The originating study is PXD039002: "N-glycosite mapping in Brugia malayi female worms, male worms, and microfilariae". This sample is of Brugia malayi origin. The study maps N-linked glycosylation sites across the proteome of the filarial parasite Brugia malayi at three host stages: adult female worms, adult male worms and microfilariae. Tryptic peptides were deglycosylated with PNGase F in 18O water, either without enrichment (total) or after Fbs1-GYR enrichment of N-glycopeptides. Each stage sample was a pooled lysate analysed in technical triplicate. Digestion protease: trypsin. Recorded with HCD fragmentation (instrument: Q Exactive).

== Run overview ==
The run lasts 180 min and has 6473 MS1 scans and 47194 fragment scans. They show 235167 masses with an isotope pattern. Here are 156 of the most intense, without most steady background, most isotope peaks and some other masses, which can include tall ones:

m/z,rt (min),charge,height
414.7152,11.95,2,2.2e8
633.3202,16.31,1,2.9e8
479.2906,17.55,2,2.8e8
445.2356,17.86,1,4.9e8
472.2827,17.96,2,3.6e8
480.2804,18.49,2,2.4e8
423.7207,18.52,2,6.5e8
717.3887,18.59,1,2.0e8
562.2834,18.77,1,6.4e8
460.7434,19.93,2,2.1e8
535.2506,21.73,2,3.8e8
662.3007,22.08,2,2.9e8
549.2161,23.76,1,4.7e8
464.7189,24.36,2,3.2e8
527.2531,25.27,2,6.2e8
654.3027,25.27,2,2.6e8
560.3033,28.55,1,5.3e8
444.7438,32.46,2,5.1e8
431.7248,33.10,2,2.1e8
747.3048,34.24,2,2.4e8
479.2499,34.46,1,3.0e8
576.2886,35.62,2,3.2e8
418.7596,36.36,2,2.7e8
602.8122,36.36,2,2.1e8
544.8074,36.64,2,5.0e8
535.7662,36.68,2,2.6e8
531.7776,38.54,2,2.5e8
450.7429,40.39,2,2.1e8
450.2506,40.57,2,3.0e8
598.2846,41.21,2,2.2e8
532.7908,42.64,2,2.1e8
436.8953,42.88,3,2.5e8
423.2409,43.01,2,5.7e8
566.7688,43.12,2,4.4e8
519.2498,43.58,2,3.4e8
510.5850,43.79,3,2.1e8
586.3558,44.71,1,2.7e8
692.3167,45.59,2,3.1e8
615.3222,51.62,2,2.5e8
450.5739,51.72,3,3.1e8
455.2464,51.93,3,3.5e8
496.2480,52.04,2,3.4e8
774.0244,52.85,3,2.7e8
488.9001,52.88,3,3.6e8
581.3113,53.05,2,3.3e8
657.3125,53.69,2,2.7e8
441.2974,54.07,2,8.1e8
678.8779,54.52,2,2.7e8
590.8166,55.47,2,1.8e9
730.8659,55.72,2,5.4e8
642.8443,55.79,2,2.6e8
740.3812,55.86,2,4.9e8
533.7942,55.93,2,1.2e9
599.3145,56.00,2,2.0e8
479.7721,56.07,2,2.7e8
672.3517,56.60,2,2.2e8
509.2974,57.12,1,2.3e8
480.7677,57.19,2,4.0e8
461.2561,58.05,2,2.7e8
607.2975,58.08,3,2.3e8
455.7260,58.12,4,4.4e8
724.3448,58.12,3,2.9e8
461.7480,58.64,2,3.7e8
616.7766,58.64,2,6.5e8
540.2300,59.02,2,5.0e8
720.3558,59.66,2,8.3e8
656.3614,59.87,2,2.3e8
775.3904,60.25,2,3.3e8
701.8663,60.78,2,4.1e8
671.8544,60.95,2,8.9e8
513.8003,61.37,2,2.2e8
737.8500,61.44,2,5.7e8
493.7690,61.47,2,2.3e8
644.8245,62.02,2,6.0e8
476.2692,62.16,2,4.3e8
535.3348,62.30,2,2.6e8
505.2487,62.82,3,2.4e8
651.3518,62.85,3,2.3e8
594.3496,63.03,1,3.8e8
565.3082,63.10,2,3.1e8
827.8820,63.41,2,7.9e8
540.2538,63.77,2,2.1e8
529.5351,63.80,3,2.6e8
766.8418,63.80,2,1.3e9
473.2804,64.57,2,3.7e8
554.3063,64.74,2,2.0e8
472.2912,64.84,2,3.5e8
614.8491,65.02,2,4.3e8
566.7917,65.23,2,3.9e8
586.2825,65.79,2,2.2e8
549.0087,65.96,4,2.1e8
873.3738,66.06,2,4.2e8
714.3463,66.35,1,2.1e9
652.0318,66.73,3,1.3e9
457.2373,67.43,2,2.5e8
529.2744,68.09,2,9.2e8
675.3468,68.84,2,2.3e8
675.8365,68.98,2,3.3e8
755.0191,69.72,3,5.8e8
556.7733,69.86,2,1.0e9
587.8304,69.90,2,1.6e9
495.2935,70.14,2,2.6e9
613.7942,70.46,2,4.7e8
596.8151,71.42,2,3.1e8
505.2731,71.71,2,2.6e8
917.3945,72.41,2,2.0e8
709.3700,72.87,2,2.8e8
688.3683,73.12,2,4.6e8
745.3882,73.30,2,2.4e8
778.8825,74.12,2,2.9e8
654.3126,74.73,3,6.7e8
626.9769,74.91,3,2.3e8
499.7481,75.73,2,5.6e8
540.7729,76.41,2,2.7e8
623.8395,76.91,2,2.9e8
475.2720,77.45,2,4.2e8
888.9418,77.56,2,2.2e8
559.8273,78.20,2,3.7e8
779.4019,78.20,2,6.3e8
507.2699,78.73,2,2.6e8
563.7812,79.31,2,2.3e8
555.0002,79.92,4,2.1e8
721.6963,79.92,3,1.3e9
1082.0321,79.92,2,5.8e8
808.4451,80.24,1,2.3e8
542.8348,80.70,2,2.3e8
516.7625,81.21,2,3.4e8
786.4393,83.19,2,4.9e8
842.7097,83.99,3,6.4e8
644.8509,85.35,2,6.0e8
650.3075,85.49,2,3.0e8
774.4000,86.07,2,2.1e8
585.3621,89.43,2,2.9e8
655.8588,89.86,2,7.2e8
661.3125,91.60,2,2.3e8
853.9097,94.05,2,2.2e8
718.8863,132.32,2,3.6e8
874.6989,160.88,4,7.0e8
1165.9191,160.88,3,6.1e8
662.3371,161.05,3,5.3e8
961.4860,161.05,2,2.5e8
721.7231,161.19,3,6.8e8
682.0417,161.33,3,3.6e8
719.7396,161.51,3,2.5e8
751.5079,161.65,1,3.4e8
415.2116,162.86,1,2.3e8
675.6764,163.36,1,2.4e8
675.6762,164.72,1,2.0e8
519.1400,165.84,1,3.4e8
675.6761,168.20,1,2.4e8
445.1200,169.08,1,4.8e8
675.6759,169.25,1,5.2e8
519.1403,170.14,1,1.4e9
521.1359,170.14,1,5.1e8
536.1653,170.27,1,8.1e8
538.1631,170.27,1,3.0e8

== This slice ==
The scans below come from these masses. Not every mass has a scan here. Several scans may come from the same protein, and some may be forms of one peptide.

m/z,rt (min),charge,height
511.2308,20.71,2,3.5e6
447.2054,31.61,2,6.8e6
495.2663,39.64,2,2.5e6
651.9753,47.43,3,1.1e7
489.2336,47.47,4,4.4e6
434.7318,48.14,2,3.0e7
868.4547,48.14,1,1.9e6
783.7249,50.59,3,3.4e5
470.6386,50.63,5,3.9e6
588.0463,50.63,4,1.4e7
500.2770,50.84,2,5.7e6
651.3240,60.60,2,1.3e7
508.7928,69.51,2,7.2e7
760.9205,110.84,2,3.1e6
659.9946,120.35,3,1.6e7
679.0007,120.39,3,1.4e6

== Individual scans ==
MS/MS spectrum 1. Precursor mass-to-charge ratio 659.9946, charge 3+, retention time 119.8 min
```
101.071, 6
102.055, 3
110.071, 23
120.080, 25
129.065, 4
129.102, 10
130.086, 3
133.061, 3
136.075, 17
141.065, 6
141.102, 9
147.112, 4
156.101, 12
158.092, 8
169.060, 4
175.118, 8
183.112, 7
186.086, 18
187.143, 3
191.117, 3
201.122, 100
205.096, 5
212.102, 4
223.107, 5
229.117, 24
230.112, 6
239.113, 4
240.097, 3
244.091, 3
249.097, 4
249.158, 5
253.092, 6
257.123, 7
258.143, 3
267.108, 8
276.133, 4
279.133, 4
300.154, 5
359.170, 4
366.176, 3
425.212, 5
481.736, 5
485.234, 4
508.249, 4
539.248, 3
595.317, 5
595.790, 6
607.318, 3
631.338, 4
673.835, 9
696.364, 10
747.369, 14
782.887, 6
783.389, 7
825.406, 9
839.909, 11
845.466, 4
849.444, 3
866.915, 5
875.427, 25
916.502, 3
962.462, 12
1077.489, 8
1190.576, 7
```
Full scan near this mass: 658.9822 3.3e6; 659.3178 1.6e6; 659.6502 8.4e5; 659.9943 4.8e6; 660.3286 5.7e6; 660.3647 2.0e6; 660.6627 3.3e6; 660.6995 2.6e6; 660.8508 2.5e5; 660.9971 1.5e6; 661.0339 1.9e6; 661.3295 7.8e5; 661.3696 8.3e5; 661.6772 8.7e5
Putative peptide: DIANAFGVLDHETGISYR (99%)
Source protein: Peroxiredoxin 1 (TSA1, P48822)
Peaks accounted for:
201.122: a2+
875.427: y16++
120.080: imm. F
229.117: b2+
110.071: imm. H
186.086: int. AN
136.075: imm. Y
747.369: y13++
962.462: y8+
839.909: y15++
696.364: y6+
825.406: y7+
673.835: y12++
175.118: y1+
267.108: int. HE
158.092: y1-NH3+
1077.489: y9+
257.123: int. ANA
1190.576: y10+
783.389: y14++ isotope
253.092: int. DH
782.887: y14++
595.790: y10++
595.317: y5+
481.736: y8++
425.212: y3+
300.154: b3+
866.915: y16-NH3++
205.096: int. FG
485.234: b5+
276.133: int. AFG
239.113: int. HE-CO
249.097: int. HE-H2O
258.143: int. GIS
366.176: int. LDH
102.055: imm. E
539.248: y9++
Probable second peptide in the scan: LQHEVIELTATIDQLQK (3+, m/z 660.36): y1+ 147.112, b4+ 508.249, b5+ 607.318, y5+ 631.338, y7+ 845.466, b7+ 849.444, y8+ 916.502

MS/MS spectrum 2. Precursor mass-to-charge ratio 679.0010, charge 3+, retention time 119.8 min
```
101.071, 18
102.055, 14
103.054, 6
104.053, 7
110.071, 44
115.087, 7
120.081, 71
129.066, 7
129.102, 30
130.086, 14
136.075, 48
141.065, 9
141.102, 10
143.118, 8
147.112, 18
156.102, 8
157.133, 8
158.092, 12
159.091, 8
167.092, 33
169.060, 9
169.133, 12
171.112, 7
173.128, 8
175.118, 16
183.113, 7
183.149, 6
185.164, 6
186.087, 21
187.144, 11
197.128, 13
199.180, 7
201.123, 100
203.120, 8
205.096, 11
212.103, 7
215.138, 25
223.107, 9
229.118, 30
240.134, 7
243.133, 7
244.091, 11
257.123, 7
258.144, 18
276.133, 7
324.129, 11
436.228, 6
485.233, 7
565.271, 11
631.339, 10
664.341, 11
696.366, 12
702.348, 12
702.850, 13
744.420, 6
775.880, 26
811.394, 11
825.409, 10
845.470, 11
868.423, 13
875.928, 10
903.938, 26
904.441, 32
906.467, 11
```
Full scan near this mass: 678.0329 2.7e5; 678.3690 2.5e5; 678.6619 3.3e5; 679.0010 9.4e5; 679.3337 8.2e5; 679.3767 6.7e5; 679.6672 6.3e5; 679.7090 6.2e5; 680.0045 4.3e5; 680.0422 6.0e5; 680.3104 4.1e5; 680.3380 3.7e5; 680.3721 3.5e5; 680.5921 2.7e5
Putative peptide: DIANAFGVLDH[+57.0215]ETGISYR (35%)
Source protein: Peroxiredoxin 1 (TSA1, P48822), if the peptide is right
Peaks accounted for:
201.123: a2+
120.081: imm. F
136.075: imm. Y
110.071: imm. H
904.441: y16++ isotope
229.118: b2+
903.938: y16++
775.880: y13++
186.087: int. AN
258.144: int. GIS
175.118: y1+
102.055: imm. E
868.423: y15++
702.850: y12++ isotope
702.348: y12++
696.366: y6+
158.092: y1-NH3+
324.129: int. H[+57.0215]E
205.096: int. FG
811.394: y14++
825.409: y7+
143.118: int. GI-CO
171.112: int. GI
276.133: int. AFG
257.123: int. ANA
485.233: b5+
240.134: int. GIS-H2O

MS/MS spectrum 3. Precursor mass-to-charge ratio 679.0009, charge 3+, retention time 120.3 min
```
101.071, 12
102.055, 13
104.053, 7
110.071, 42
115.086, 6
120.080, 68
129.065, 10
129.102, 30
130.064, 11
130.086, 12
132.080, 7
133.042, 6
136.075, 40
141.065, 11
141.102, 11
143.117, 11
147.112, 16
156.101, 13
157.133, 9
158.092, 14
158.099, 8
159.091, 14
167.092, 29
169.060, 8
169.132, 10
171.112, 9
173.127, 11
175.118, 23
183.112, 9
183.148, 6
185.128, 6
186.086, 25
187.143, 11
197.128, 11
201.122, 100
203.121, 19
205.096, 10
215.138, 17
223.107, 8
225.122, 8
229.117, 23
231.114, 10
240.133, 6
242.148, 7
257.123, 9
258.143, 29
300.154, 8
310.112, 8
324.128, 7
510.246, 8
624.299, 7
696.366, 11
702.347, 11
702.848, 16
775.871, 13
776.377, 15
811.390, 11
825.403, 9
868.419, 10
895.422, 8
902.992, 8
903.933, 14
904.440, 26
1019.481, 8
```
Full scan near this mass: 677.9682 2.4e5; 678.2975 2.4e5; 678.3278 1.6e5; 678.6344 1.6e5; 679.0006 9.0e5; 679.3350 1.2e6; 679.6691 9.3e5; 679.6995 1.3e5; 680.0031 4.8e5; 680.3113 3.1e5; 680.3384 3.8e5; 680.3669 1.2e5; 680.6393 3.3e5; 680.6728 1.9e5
Against scan 1, the neutral mass is about 57.02 Da heavier. Shared peaks include that scan's b2+, b3+, y1+, y6+ and y7+. Shifted by that mass, divided by the ion's charge: that scan's y8+ to 1019.481, y8++ to 510.246, y10++ to 624.299, y12++ to 702.347, y13++ to 775.871.
Putative peptide: DIANAFGVLDH[+57.0215]ETGISYR (90%)
Source protein: Peroxiredoxin 1 (TSA1, P48822)
Peaks accounted for:
201.122: a2+
120.080: imm. F
110.071: imm. H
136.075: imm. Y
258.143: int. GIS
904.440: y16++ isotope
186.086: int. AN
175.118: y1+
229.117: b2+
702.848: y12++ isotope
776.377: y13++ isotope
903.933: y16++
158.092: y1-NH3+
102.055: imm. E
775.871: y13++
696.366: y6+
702.347: y12++
143.117: int. GI-CO
811.390: y14++
868.419: y15++
205.096: int. FG
825.403: y7+
171.112: int. GI
257.123: int. ANA
157.133: int. IA-CO
1019.481: y8+
895.422: y16-NH3++
510.246: y8++
310.112: int. DH[+57.0215]
300.154: b3+
624.299: y10++
324.128: int. H[+57.0215]E
240.133: int. GIS-H2O
185.128: int. IA

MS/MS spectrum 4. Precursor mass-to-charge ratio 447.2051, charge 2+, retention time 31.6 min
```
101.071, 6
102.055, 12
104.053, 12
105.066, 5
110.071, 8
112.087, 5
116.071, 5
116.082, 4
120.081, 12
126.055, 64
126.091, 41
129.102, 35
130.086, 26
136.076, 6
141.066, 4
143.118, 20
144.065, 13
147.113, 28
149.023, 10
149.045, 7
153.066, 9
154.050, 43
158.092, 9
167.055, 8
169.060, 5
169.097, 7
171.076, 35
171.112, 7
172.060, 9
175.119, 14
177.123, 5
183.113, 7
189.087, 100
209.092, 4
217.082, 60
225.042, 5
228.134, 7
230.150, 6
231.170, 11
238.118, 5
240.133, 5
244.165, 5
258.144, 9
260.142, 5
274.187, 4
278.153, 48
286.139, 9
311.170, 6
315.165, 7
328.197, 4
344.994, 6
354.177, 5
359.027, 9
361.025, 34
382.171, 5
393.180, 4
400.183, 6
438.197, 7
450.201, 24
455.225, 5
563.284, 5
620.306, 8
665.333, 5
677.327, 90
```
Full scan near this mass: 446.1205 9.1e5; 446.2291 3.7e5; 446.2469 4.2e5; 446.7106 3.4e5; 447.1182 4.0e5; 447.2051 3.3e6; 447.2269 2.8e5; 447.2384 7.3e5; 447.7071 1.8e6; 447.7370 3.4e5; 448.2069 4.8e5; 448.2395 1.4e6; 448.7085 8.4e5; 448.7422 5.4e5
Putative peptide: SEGGLGDMK (99%)
Source protein: a variant or close relative of Peroxiredoxin 1 (TSA1, P48822)
Peaks accounted for:
189.087: a2+
677.327: y7+
217.082: b2+
278.153: y2+
129.102: y1-H2O+
147.113: y1+
130.086: y1-NH3+
450.201: y4+
143.118: int. GL-CO
102.055: imm. E
104.053: imm. M
286.139: int. LGD
620.306: y6+
438.197: p-H2O++
171.112: int. GL
228.134: int. GGL
563.284: y5+
260.142: y2-H2O+
393.180: y3+

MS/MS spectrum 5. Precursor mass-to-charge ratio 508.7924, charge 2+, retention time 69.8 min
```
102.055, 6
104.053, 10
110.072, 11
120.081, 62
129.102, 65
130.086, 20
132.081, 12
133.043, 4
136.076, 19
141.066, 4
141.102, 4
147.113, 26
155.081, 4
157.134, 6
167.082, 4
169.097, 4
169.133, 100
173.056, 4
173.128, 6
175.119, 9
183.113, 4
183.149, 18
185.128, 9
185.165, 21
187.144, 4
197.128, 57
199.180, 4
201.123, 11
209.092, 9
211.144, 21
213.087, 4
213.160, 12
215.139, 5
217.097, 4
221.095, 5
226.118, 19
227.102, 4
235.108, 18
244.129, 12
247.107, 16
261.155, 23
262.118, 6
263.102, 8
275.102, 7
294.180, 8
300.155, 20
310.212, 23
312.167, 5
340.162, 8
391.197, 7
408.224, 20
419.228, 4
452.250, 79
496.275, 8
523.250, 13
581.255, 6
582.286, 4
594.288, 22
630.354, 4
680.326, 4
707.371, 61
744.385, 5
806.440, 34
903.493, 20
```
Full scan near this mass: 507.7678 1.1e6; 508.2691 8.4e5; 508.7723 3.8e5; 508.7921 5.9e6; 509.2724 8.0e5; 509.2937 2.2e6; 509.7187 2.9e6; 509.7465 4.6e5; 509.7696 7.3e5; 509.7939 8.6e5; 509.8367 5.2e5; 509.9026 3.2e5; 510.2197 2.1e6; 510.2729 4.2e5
Putative peptide: IPVLADFNK (99%)
Source protein: Peroxiredoxin 1 (TSA1, P48822)
Peaks accounted for:
169.133: int. PV-CO
452.250: y8++
129.102: y1-H2O+
120.081: imm. F
707.371: y6+
197.128: int. PV
806.440: y7+
147.113: y1+
261.155: y2+
310.212: b3+
594.288: y5+
185.165: int. VL-CO
211.144: b2+
130.086: y1-NH3+
903.493: y8+
300.155: int. LAD
408.224: y3+
235.108: int. DF-CO
183.149: a2+
523.250: y4+
213.160: int. VL
244.129: y2-NH3+
185.128: int. LA
263.102: int. DF
496.275: int. PVLAD
391.197: y3-NH3+
262.118: int. FN
157.134: int. LA-CO

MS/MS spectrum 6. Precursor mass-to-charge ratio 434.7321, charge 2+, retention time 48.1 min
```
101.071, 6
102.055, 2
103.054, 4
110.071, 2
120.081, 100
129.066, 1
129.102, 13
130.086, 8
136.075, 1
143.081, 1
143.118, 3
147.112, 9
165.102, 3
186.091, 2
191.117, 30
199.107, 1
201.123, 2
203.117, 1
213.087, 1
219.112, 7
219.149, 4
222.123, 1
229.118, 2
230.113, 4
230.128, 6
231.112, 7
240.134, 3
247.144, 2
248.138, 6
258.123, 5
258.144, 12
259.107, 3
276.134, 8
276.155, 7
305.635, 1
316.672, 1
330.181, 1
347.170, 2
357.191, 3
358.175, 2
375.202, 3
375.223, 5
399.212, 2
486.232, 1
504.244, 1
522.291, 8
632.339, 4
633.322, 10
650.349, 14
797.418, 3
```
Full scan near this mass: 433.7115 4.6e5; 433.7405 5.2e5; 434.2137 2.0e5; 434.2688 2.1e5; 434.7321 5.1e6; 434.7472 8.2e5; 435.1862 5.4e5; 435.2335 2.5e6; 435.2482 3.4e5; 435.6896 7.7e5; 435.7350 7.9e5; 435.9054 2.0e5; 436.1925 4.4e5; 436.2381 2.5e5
Putative peptide: AFQFVEK (99%)
Source protein: Peroxiredoxin 1 (TSA1, P48822)
Peaks accounted for:
120.081: imm. F
191.117: a2+
650.349: y5+
129.102: y1-H2O+
258.144: y2-H2O+
633.322: y5-NH3+
147.112: y1+
130.086: y1-NH3+
522.291: y4+
276.134: int. FQ
276.155: y2+
219.112: b2+
101.071: imm. Q
248.138: int. FQ-CO
375.223: y3+
219.149: int. FV-CO
632.339: y5-H2O+
797.418: y6+
375.202: int. QFV
201.123: int. VE-CO
247.144: int. FV
229.118: int. VE
347.170: b3+
102.055: imm. E
399.212: y6++
316.672: y5-H2O++
504.244: int. QFVE

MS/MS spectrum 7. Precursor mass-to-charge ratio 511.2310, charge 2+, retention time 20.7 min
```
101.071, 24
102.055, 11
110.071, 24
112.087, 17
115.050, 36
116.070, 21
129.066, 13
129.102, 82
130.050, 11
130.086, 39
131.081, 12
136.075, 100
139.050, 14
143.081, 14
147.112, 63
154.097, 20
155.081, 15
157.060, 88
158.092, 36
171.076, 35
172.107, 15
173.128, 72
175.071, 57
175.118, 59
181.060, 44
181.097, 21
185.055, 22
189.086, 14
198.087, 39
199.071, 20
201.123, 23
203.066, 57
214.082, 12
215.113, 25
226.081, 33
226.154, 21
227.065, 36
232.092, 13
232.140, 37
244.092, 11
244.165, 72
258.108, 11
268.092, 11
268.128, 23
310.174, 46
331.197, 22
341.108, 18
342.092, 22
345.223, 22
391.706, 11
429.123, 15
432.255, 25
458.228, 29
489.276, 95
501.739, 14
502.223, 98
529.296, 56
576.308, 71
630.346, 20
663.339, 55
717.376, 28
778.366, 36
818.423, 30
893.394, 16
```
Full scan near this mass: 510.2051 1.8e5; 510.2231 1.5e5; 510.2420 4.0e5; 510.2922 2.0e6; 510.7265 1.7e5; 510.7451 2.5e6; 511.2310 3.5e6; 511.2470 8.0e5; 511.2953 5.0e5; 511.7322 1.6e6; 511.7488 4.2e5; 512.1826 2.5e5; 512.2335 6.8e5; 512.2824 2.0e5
Putative peptide: QDDSSGSLGR (99%)
Source protein: Glycine--tRNA ligase (bma-gars-1, A0A0J9Y825)
Peaks accounted for:
502.223: p-H2O++
489.276: y5+
576.308: y6+
175.118: y1+
663.339: y7+
232.140: y2+
778.366: y8+
158.092: y1-NH3+
227.065: b2-NH3+
226.081: b2-H2O+
432.255: y4+
215.113: y2-NH3+
101.071: a1+
342.092: b3-NH3+
345.223: y3+
341.108: b3-H2O+
112.087: imm. R-NH3
893.394: y9+
429.123: b4-NH3+
232.092: int. SSG
214.082: int. SSG-H2O
244.092: b2+

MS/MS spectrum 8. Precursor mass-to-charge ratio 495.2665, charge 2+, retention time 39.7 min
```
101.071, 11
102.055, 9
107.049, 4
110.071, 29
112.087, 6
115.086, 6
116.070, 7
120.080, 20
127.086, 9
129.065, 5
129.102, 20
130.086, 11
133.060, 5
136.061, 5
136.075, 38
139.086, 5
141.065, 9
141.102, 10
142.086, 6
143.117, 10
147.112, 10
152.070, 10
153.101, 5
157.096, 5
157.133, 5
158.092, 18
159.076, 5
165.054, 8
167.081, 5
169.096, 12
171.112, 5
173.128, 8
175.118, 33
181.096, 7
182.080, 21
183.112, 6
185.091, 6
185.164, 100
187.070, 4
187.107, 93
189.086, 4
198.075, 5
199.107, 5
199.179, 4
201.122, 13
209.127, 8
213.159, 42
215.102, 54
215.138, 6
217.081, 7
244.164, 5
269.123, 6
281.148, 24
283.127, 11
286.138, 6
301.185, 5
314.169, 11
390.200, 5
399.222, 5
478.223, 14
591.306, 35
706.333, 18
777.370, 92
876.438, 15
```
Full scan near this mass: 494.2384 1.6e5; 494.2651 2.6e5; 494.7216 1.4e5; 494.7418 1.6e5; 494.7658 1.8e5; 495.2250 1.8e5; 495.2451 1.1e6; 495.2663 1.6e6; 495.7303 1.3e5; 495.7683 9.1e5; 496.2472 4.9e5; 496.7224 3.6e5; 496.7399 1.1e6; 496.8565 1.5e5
Putative peptide: IVADLSSER (99%)
Source protein: Glycine--tRNA ligase (bma-gars-1, A0A0J9Y825)
Peaks accounted for:
185.164: a2+
777.370: y7+
213.159: b2+
591.306: y5+
175.118: y1+
158.092: y1-NH3+
706.333: y6+
876.438: y8+
478.223: y4+
102.055: imm. E
286.138: int. VAD
112.087: imm. R-NH3
399.222: b4+

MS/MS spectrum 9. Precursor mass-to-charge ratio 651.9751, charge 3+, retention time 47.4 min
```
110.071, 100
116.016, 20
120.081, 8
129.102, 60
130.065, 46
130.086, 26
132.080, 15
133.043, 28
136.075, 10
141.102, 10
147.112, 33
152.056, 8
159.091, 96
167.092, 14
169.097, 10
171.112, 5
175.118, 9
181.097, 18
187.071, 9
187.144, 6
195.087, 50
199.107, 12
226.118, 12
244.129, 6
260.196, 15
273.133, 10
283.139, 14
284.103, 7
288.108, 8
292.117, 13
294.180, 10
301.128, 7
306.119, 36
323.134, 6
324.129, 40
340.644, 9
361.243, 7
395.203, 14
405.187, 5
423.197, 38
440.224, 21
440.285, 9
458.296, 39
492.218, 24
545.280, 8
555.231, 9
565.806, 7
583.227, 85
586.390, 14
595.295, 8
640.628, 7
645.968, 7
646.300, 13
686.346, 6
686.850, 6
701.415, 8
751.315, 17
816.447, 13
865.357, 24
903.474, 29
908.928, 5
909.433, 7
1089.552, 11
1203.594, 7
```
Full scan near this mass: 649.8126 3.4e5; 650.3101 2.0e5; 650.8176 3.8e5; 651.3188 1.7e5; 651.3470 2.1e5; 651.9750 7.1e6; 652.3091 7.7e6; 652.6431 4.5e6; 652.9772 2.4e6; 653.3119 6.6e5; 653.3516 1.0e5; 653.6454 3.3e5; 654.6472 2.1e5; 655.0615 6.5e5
Putative peptide: HGEVC[+57.0215]PANWSDDKPTIK (99%)
Source protein: Peroxiredoxin 1 (TSA1, P48822)
Peaks accounted for:
110.071: imm. H
159.091: imm. W
583.227: b5+
129.102: y1-H2O+
195.087: b2+
324.129: b3+
458.296: y4+
423.197: b4+
306.119: b3-H2O+
147.112: y1+
903.474: y8+
133.043: imm. C(cam)
130.086: y1-NH3+
865.357: b8+
181.097: int. PT-H2O
751.315: b7+
260.196: y2+
586.390: y5+
283.139: int. PAN
167.092: a2+
395.203: a4+
816.447: y7+
292.117: b5++
646.300: p-NH3+++
199.107: int. PT
1089.552: y9+
169.097: int. PA
273.133: int. NW-CO
141.102: int. PA-CO
440.285: y4-H2O+
187.071: int. GE
555.231: a5+
340.644: b6++
701.415: y6+
545.280: y9++
645.968: p-H2O+++
909.433: y16++ isotope
301.128: int. NW
1203.594: y10+
361.243: y3+
244.129: int. DK
686.850: y12++ isotope
686.346: y12++
405.187: b4-H2O+
171.112: int. PT-CO
908.928: y16++

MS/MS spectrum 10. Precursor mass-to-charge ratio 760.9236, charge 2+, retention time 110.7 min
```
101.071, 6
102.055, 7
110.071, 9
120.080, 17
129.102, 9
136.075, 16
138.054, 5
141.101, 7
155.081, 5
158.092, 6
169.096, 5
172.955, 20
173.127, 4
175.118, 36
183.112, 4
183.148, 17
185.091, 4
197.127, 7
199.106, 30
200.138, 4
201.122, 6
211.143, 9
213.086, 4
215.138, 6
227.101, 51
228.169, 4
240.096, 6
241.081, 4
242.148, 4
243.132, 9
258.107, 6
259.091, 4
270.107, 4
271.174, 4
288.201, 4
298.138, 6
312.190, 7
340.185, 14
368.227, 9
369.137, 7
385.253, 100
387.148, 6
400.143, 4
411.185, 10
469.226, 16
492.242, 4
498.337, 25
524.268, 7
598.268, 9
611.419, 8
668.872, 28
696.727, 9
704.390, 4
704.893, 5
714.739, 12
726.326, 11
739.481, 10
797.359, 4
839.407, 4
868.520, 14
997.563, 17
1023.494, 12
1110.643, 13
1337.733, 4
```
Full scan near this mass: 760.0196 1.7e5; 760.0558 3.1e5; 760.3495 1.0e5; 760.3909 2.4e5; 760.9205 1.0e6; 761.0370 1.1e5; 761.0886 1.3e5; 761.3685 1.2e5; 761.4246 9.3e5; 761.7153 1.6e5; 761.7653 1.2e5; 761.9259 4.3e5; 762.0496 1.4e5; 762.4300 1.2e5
Putative peptide: [+42.0106]-AAPEIEEQLIPLR (90%)
Source protein: Glycine--tRNA ligase (bma-gars-1, A0A0J9Y825)
Peaks accounted for:
385.253: y3+
227.101: int. PE
175.118: y1+
199.106: int. PE-CO
668.872: y11++
498.337: y4+
997.563: y8+
183.148: int. IP-CO
469.226: int. PEIE
868.520: y7+
340.185: int. PEI
1110.643: y9+
1023.494: b9+
726.326: int. PEIEEQ
739.481: y6+
411.185: b4+
211.143: int. IP
368.227: y3-NH3+
598.268: int. PEIEE
243.132: int. EI
611.419: y5+
524.268: b5+
369.137: int. EEQ-H2O
141.101: int. AP-CO
102.055: imm. E
298.138: int. APE
258.107: int. EQ
215.138: int. EI-CO
101.071: imm. Q
158.092: y1-NH3+
387.148: int. EEQ
240.096: int. EQ-H2O
169.096: int. AP
704.893: y12++ isotope
271.174: y2-NH3+
288.201: y2+
185.091: b2+
259.091: int. EE
242.148: int. QL
241.081: int. EE-H2O
704.390: y12++

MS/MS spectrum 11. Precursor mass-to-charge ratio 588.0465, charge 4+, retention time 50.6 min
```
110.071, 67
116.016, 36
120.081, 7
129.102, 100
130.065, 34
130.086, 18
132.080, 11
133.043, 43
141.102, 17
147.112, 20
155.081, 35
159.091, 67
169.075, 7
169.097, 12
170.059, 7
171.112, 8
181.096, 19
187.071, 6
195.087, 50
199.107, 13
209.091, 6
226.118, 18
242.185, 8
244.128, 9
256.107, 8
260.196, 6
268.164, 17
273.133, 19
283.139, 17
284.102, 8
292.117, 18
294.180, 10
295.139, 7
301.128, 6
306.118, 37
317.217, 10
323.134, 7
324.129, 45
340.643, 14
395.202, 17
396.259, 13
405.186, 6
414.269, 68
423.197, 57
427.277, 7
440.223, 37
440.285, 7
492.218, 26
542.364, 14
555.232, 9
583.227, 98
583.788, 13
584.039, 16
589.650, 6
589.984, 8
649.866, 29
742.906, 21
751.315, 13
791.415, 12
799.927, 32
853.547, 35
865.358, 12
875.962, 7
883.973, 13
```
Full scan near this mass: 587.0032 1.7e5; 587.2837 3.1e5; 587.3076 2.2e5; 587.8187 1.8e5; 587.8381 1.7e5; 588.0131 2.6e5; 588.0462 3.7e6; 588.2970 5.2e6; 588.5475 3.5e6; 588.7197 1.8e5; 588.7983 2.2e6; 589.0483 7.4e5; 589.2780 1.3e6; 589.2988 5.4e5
Relative to scan 9, the neutral mass is about 395.25 Da heavier. The peaks in common include scan 9's b4+, b5+, b5++, b6++, b7+, b8+, y1+ and y2+. Moved by the same mass, divided by the ion's charge: that scan's y4+ to 853.547 (y8+ here), y9++ to 742.906 (y13++ here), y12++ to 883.973 (y16++ here).
Putative peptide: HGEVC[+57.0215]PANWSDDKPTIKPGIK (99%)
Source protein: Peroxiredoxin 1 (TSA1, P48822)
Peaks accounted for:
129.102: y1-H2O+
583.227: b5+
414.269: y4+
110.071: imm. H
159.091: imm. W
423.197: b4+
195.087: b2+
324.129: b3+
133.043: imm. C(cam)
306.118: b3-H2O+
155.081: int. PG
853.547: y8+
799.927: y14++
649.866: y12++
742.906: y13++
147.112: y1+
181.096: int. PT-H2O
273.133: int. NW-CO
292.117: b5++
130.086: y1-NH3+
283.139: int. PAN
268.164: int. PGI
395.202: a4+
141.102: int. PA-CO
584.039: p-NH3++++ isotope
542.364: y5+
340.643: b6++
883.973: y16++
751.315: b7+
583.788: p-NH3++++
199.107: int. PT
396.259: y4-H2O+
865.358: b8+
169.097: int. PA
791.415: y14-NH3++
317.217: y3+
244.128: int. DK
555.232: a5+
242.185: y2-H2O+
171.112: int. GI
589.984: y16+++ isotope
427.277: y8++
440.285: int. KPTI
589.650: y16+++
187.071: int. GE
405.186: b4-H2O+
301.128: int. NW
260.196: y2+

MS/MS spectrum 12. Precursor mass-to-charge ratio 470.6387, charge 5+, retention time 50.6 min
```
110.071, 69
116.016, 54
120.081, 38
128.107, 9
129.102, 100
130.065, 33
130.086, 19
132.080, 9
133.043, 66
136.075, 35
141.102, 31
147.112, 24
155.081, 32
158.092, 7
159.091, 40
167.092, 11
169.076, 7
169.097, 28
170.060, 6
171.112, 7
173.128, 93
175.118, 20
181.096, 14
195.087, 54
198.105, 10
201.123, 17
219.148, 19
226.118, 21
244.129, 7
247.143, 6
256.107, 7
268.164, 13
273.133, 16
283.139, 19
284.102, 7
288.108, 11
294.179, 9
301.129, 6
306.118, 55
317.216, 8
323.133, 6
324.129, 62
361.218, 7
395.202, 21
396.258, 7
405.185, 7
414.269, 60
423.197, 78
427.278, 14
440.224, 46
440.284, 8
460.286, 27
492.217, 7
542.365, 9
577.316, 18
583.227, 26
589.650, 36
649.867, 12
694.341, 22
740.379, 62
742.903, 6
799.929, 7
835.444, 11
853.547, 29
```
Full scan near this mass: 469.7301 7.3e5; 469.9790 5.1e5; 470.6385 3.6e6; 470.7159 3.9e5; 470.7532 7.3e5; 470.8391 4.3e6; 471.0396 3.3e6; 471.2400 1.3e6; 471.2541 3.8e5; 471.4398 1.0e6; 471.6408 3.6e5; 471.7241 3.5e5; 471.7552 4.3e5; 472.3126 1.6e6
The same neutral mass as scan 11, at another charge and at about the same time. The peaks in common include that scan's y4+, y5+, y8+, y8++, y12++, y13++, y14++ and y16+++.
Putative peptide: HGEVC[+57.0215]PANWSDDKPTIKPGIK (99%)
Source protein: Peroxiredoxin 1 (TSA1, P48822)
Peaks accounted for:
129.102: y1-H2O+
423.197: b4+
110.071: imm. H
133.043: imm. C(cam)
324.129: b3+
414.269: y4+
306.118: b3-H2O+
195.087: b2+
159.091: imm. W
589.650: y16+++
853.547: y8+
583.227: b5+
147.112: y1+
395.202: a4+
130.086: y1-NH3+
283.139: int. PAN
427.278: y8++
268.164: int. PGI
649.867: y12++
167.092: a2+
835.444: y15++
542.365: y5+
440.284: int. KPTI
317.216: y3+
799.929: y14++
396.258: y4-H2O+
405.185: b4-H2O+
742.903: y13++

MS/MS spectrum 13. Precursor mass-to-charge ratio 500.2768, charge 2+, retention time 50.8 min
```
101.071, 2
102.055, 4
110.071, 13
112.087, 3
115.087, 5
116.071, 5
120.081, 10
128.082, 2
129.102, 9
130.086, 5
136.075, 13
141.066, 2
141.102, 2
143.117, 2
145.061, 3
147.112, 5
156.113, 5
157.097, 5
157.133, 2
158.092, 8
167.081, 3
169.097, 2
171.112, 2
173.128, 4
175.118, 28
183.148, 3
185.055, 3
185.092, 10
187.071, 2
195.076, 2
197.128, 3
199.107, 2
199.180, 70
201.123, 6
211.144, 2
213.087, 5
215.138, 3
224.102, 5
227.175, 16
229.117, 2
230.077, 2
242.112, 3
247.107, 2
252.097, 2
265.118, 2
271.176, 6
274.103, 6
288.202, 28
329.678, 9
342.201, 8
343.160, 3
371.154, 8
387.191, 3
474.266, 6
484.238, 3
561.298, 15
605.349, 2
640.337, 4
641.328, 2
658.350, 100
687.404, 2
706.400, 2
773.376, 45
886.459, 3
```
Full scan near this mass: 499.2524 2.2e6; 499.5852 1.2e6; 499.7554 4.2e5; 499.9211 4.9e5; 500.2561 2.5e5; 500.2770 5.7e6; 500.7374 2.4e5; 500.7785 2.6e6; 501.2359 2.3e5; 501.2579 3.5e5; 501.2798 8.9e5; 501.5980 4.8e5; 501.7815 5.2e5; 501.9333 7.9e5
Putative peptide: LIDPSGEIR (99%)
Source protein: Peroxiredoxin 1 (TSA1, P48822)
Peaks accounted for:
658.350: y6+
199.180: a2+
773.376: y7+
288.202: y2+
175.118: y1+
227.175: b2+
561.298: y5+
185.092: int. PS
329.678: y6++
371.154: int. PSGE
342.201: b3+
158.092: y1-NH3+
474.266: y4+
274.103: int. SGE
271.176: y2-NH3+
201.123: int. ID-CO
224.102: int. PSG-H2O
213.087: int. DP
157.097: int. PS-CO
640.337: y6-H2O+
102.055: imm. E
167.081: int. PS-H2O
145.061: int. SG
886.459: y8+
387.191: y7++
242.112: int. PSG
484.238: int. PSGEI
112.087: imm. R-NH3
641.328: y6-NH3+
229.117: int. ID
187.071: int. GE

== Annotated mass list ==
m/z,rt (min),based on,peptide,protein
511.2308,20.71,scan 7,QDDSSGSLGR,bma-gars-1
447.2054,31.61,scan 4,SEGGLGDMK,a variant or close relative of TSA1
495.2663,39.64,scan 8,IVADLSSER,bma-gars-1
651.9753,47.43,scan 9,HGEVC[+57.0215]PANWSDDKPTIK,TSA1
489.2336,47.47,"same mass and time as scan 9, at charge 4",HGEVC[+57.0215]PANWSDDKPTIK,TSA1
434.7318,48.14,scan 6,AFQFVEK,TSA1
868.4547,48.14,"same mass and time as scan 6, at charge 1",AFQFVEK,TSA1
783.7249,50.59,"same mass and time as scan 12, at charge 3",HGEVC[+57.0215]PANWSDDKPTIKPGIK,TSA1
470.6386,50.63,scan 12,HGEVC[+57.0215]PANWSDDKPTIKPGIK,TSA1
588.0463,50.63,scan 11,HGEVC[+57.0215]PANWSDDKPTIKPGIK,TSA1
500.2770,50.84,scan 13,LIDPSGEIR,TSA1
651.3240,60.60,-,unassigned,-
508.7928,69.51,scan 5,IPVLADFNK,TSA1
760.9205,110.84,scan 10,[+42.0106]-AAPEIEEQLIPLR,bma-gars-1
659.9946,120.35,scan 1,DIANAFGVLDHETGISYR,TSA1
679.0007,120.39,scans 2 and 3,DIANAFGVLDH[+57.0215]ETGISYR,TSA1

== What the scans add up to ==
- Scans 1, 3, 4, 5, 6, 9, 11, 12 and 13: 7 peptides of Peroxiredoxin 1 (TSA1, P48822) or of its close relatives. Scan 2 may belong here too.
- Scans 7, 8 and 10: 3 peptides of Glycine--tRNA ligase (bma-gars-1, A0A0J9Y825). These scans cover residues 82-94, 674-683 and 731-739 of its 758 residues.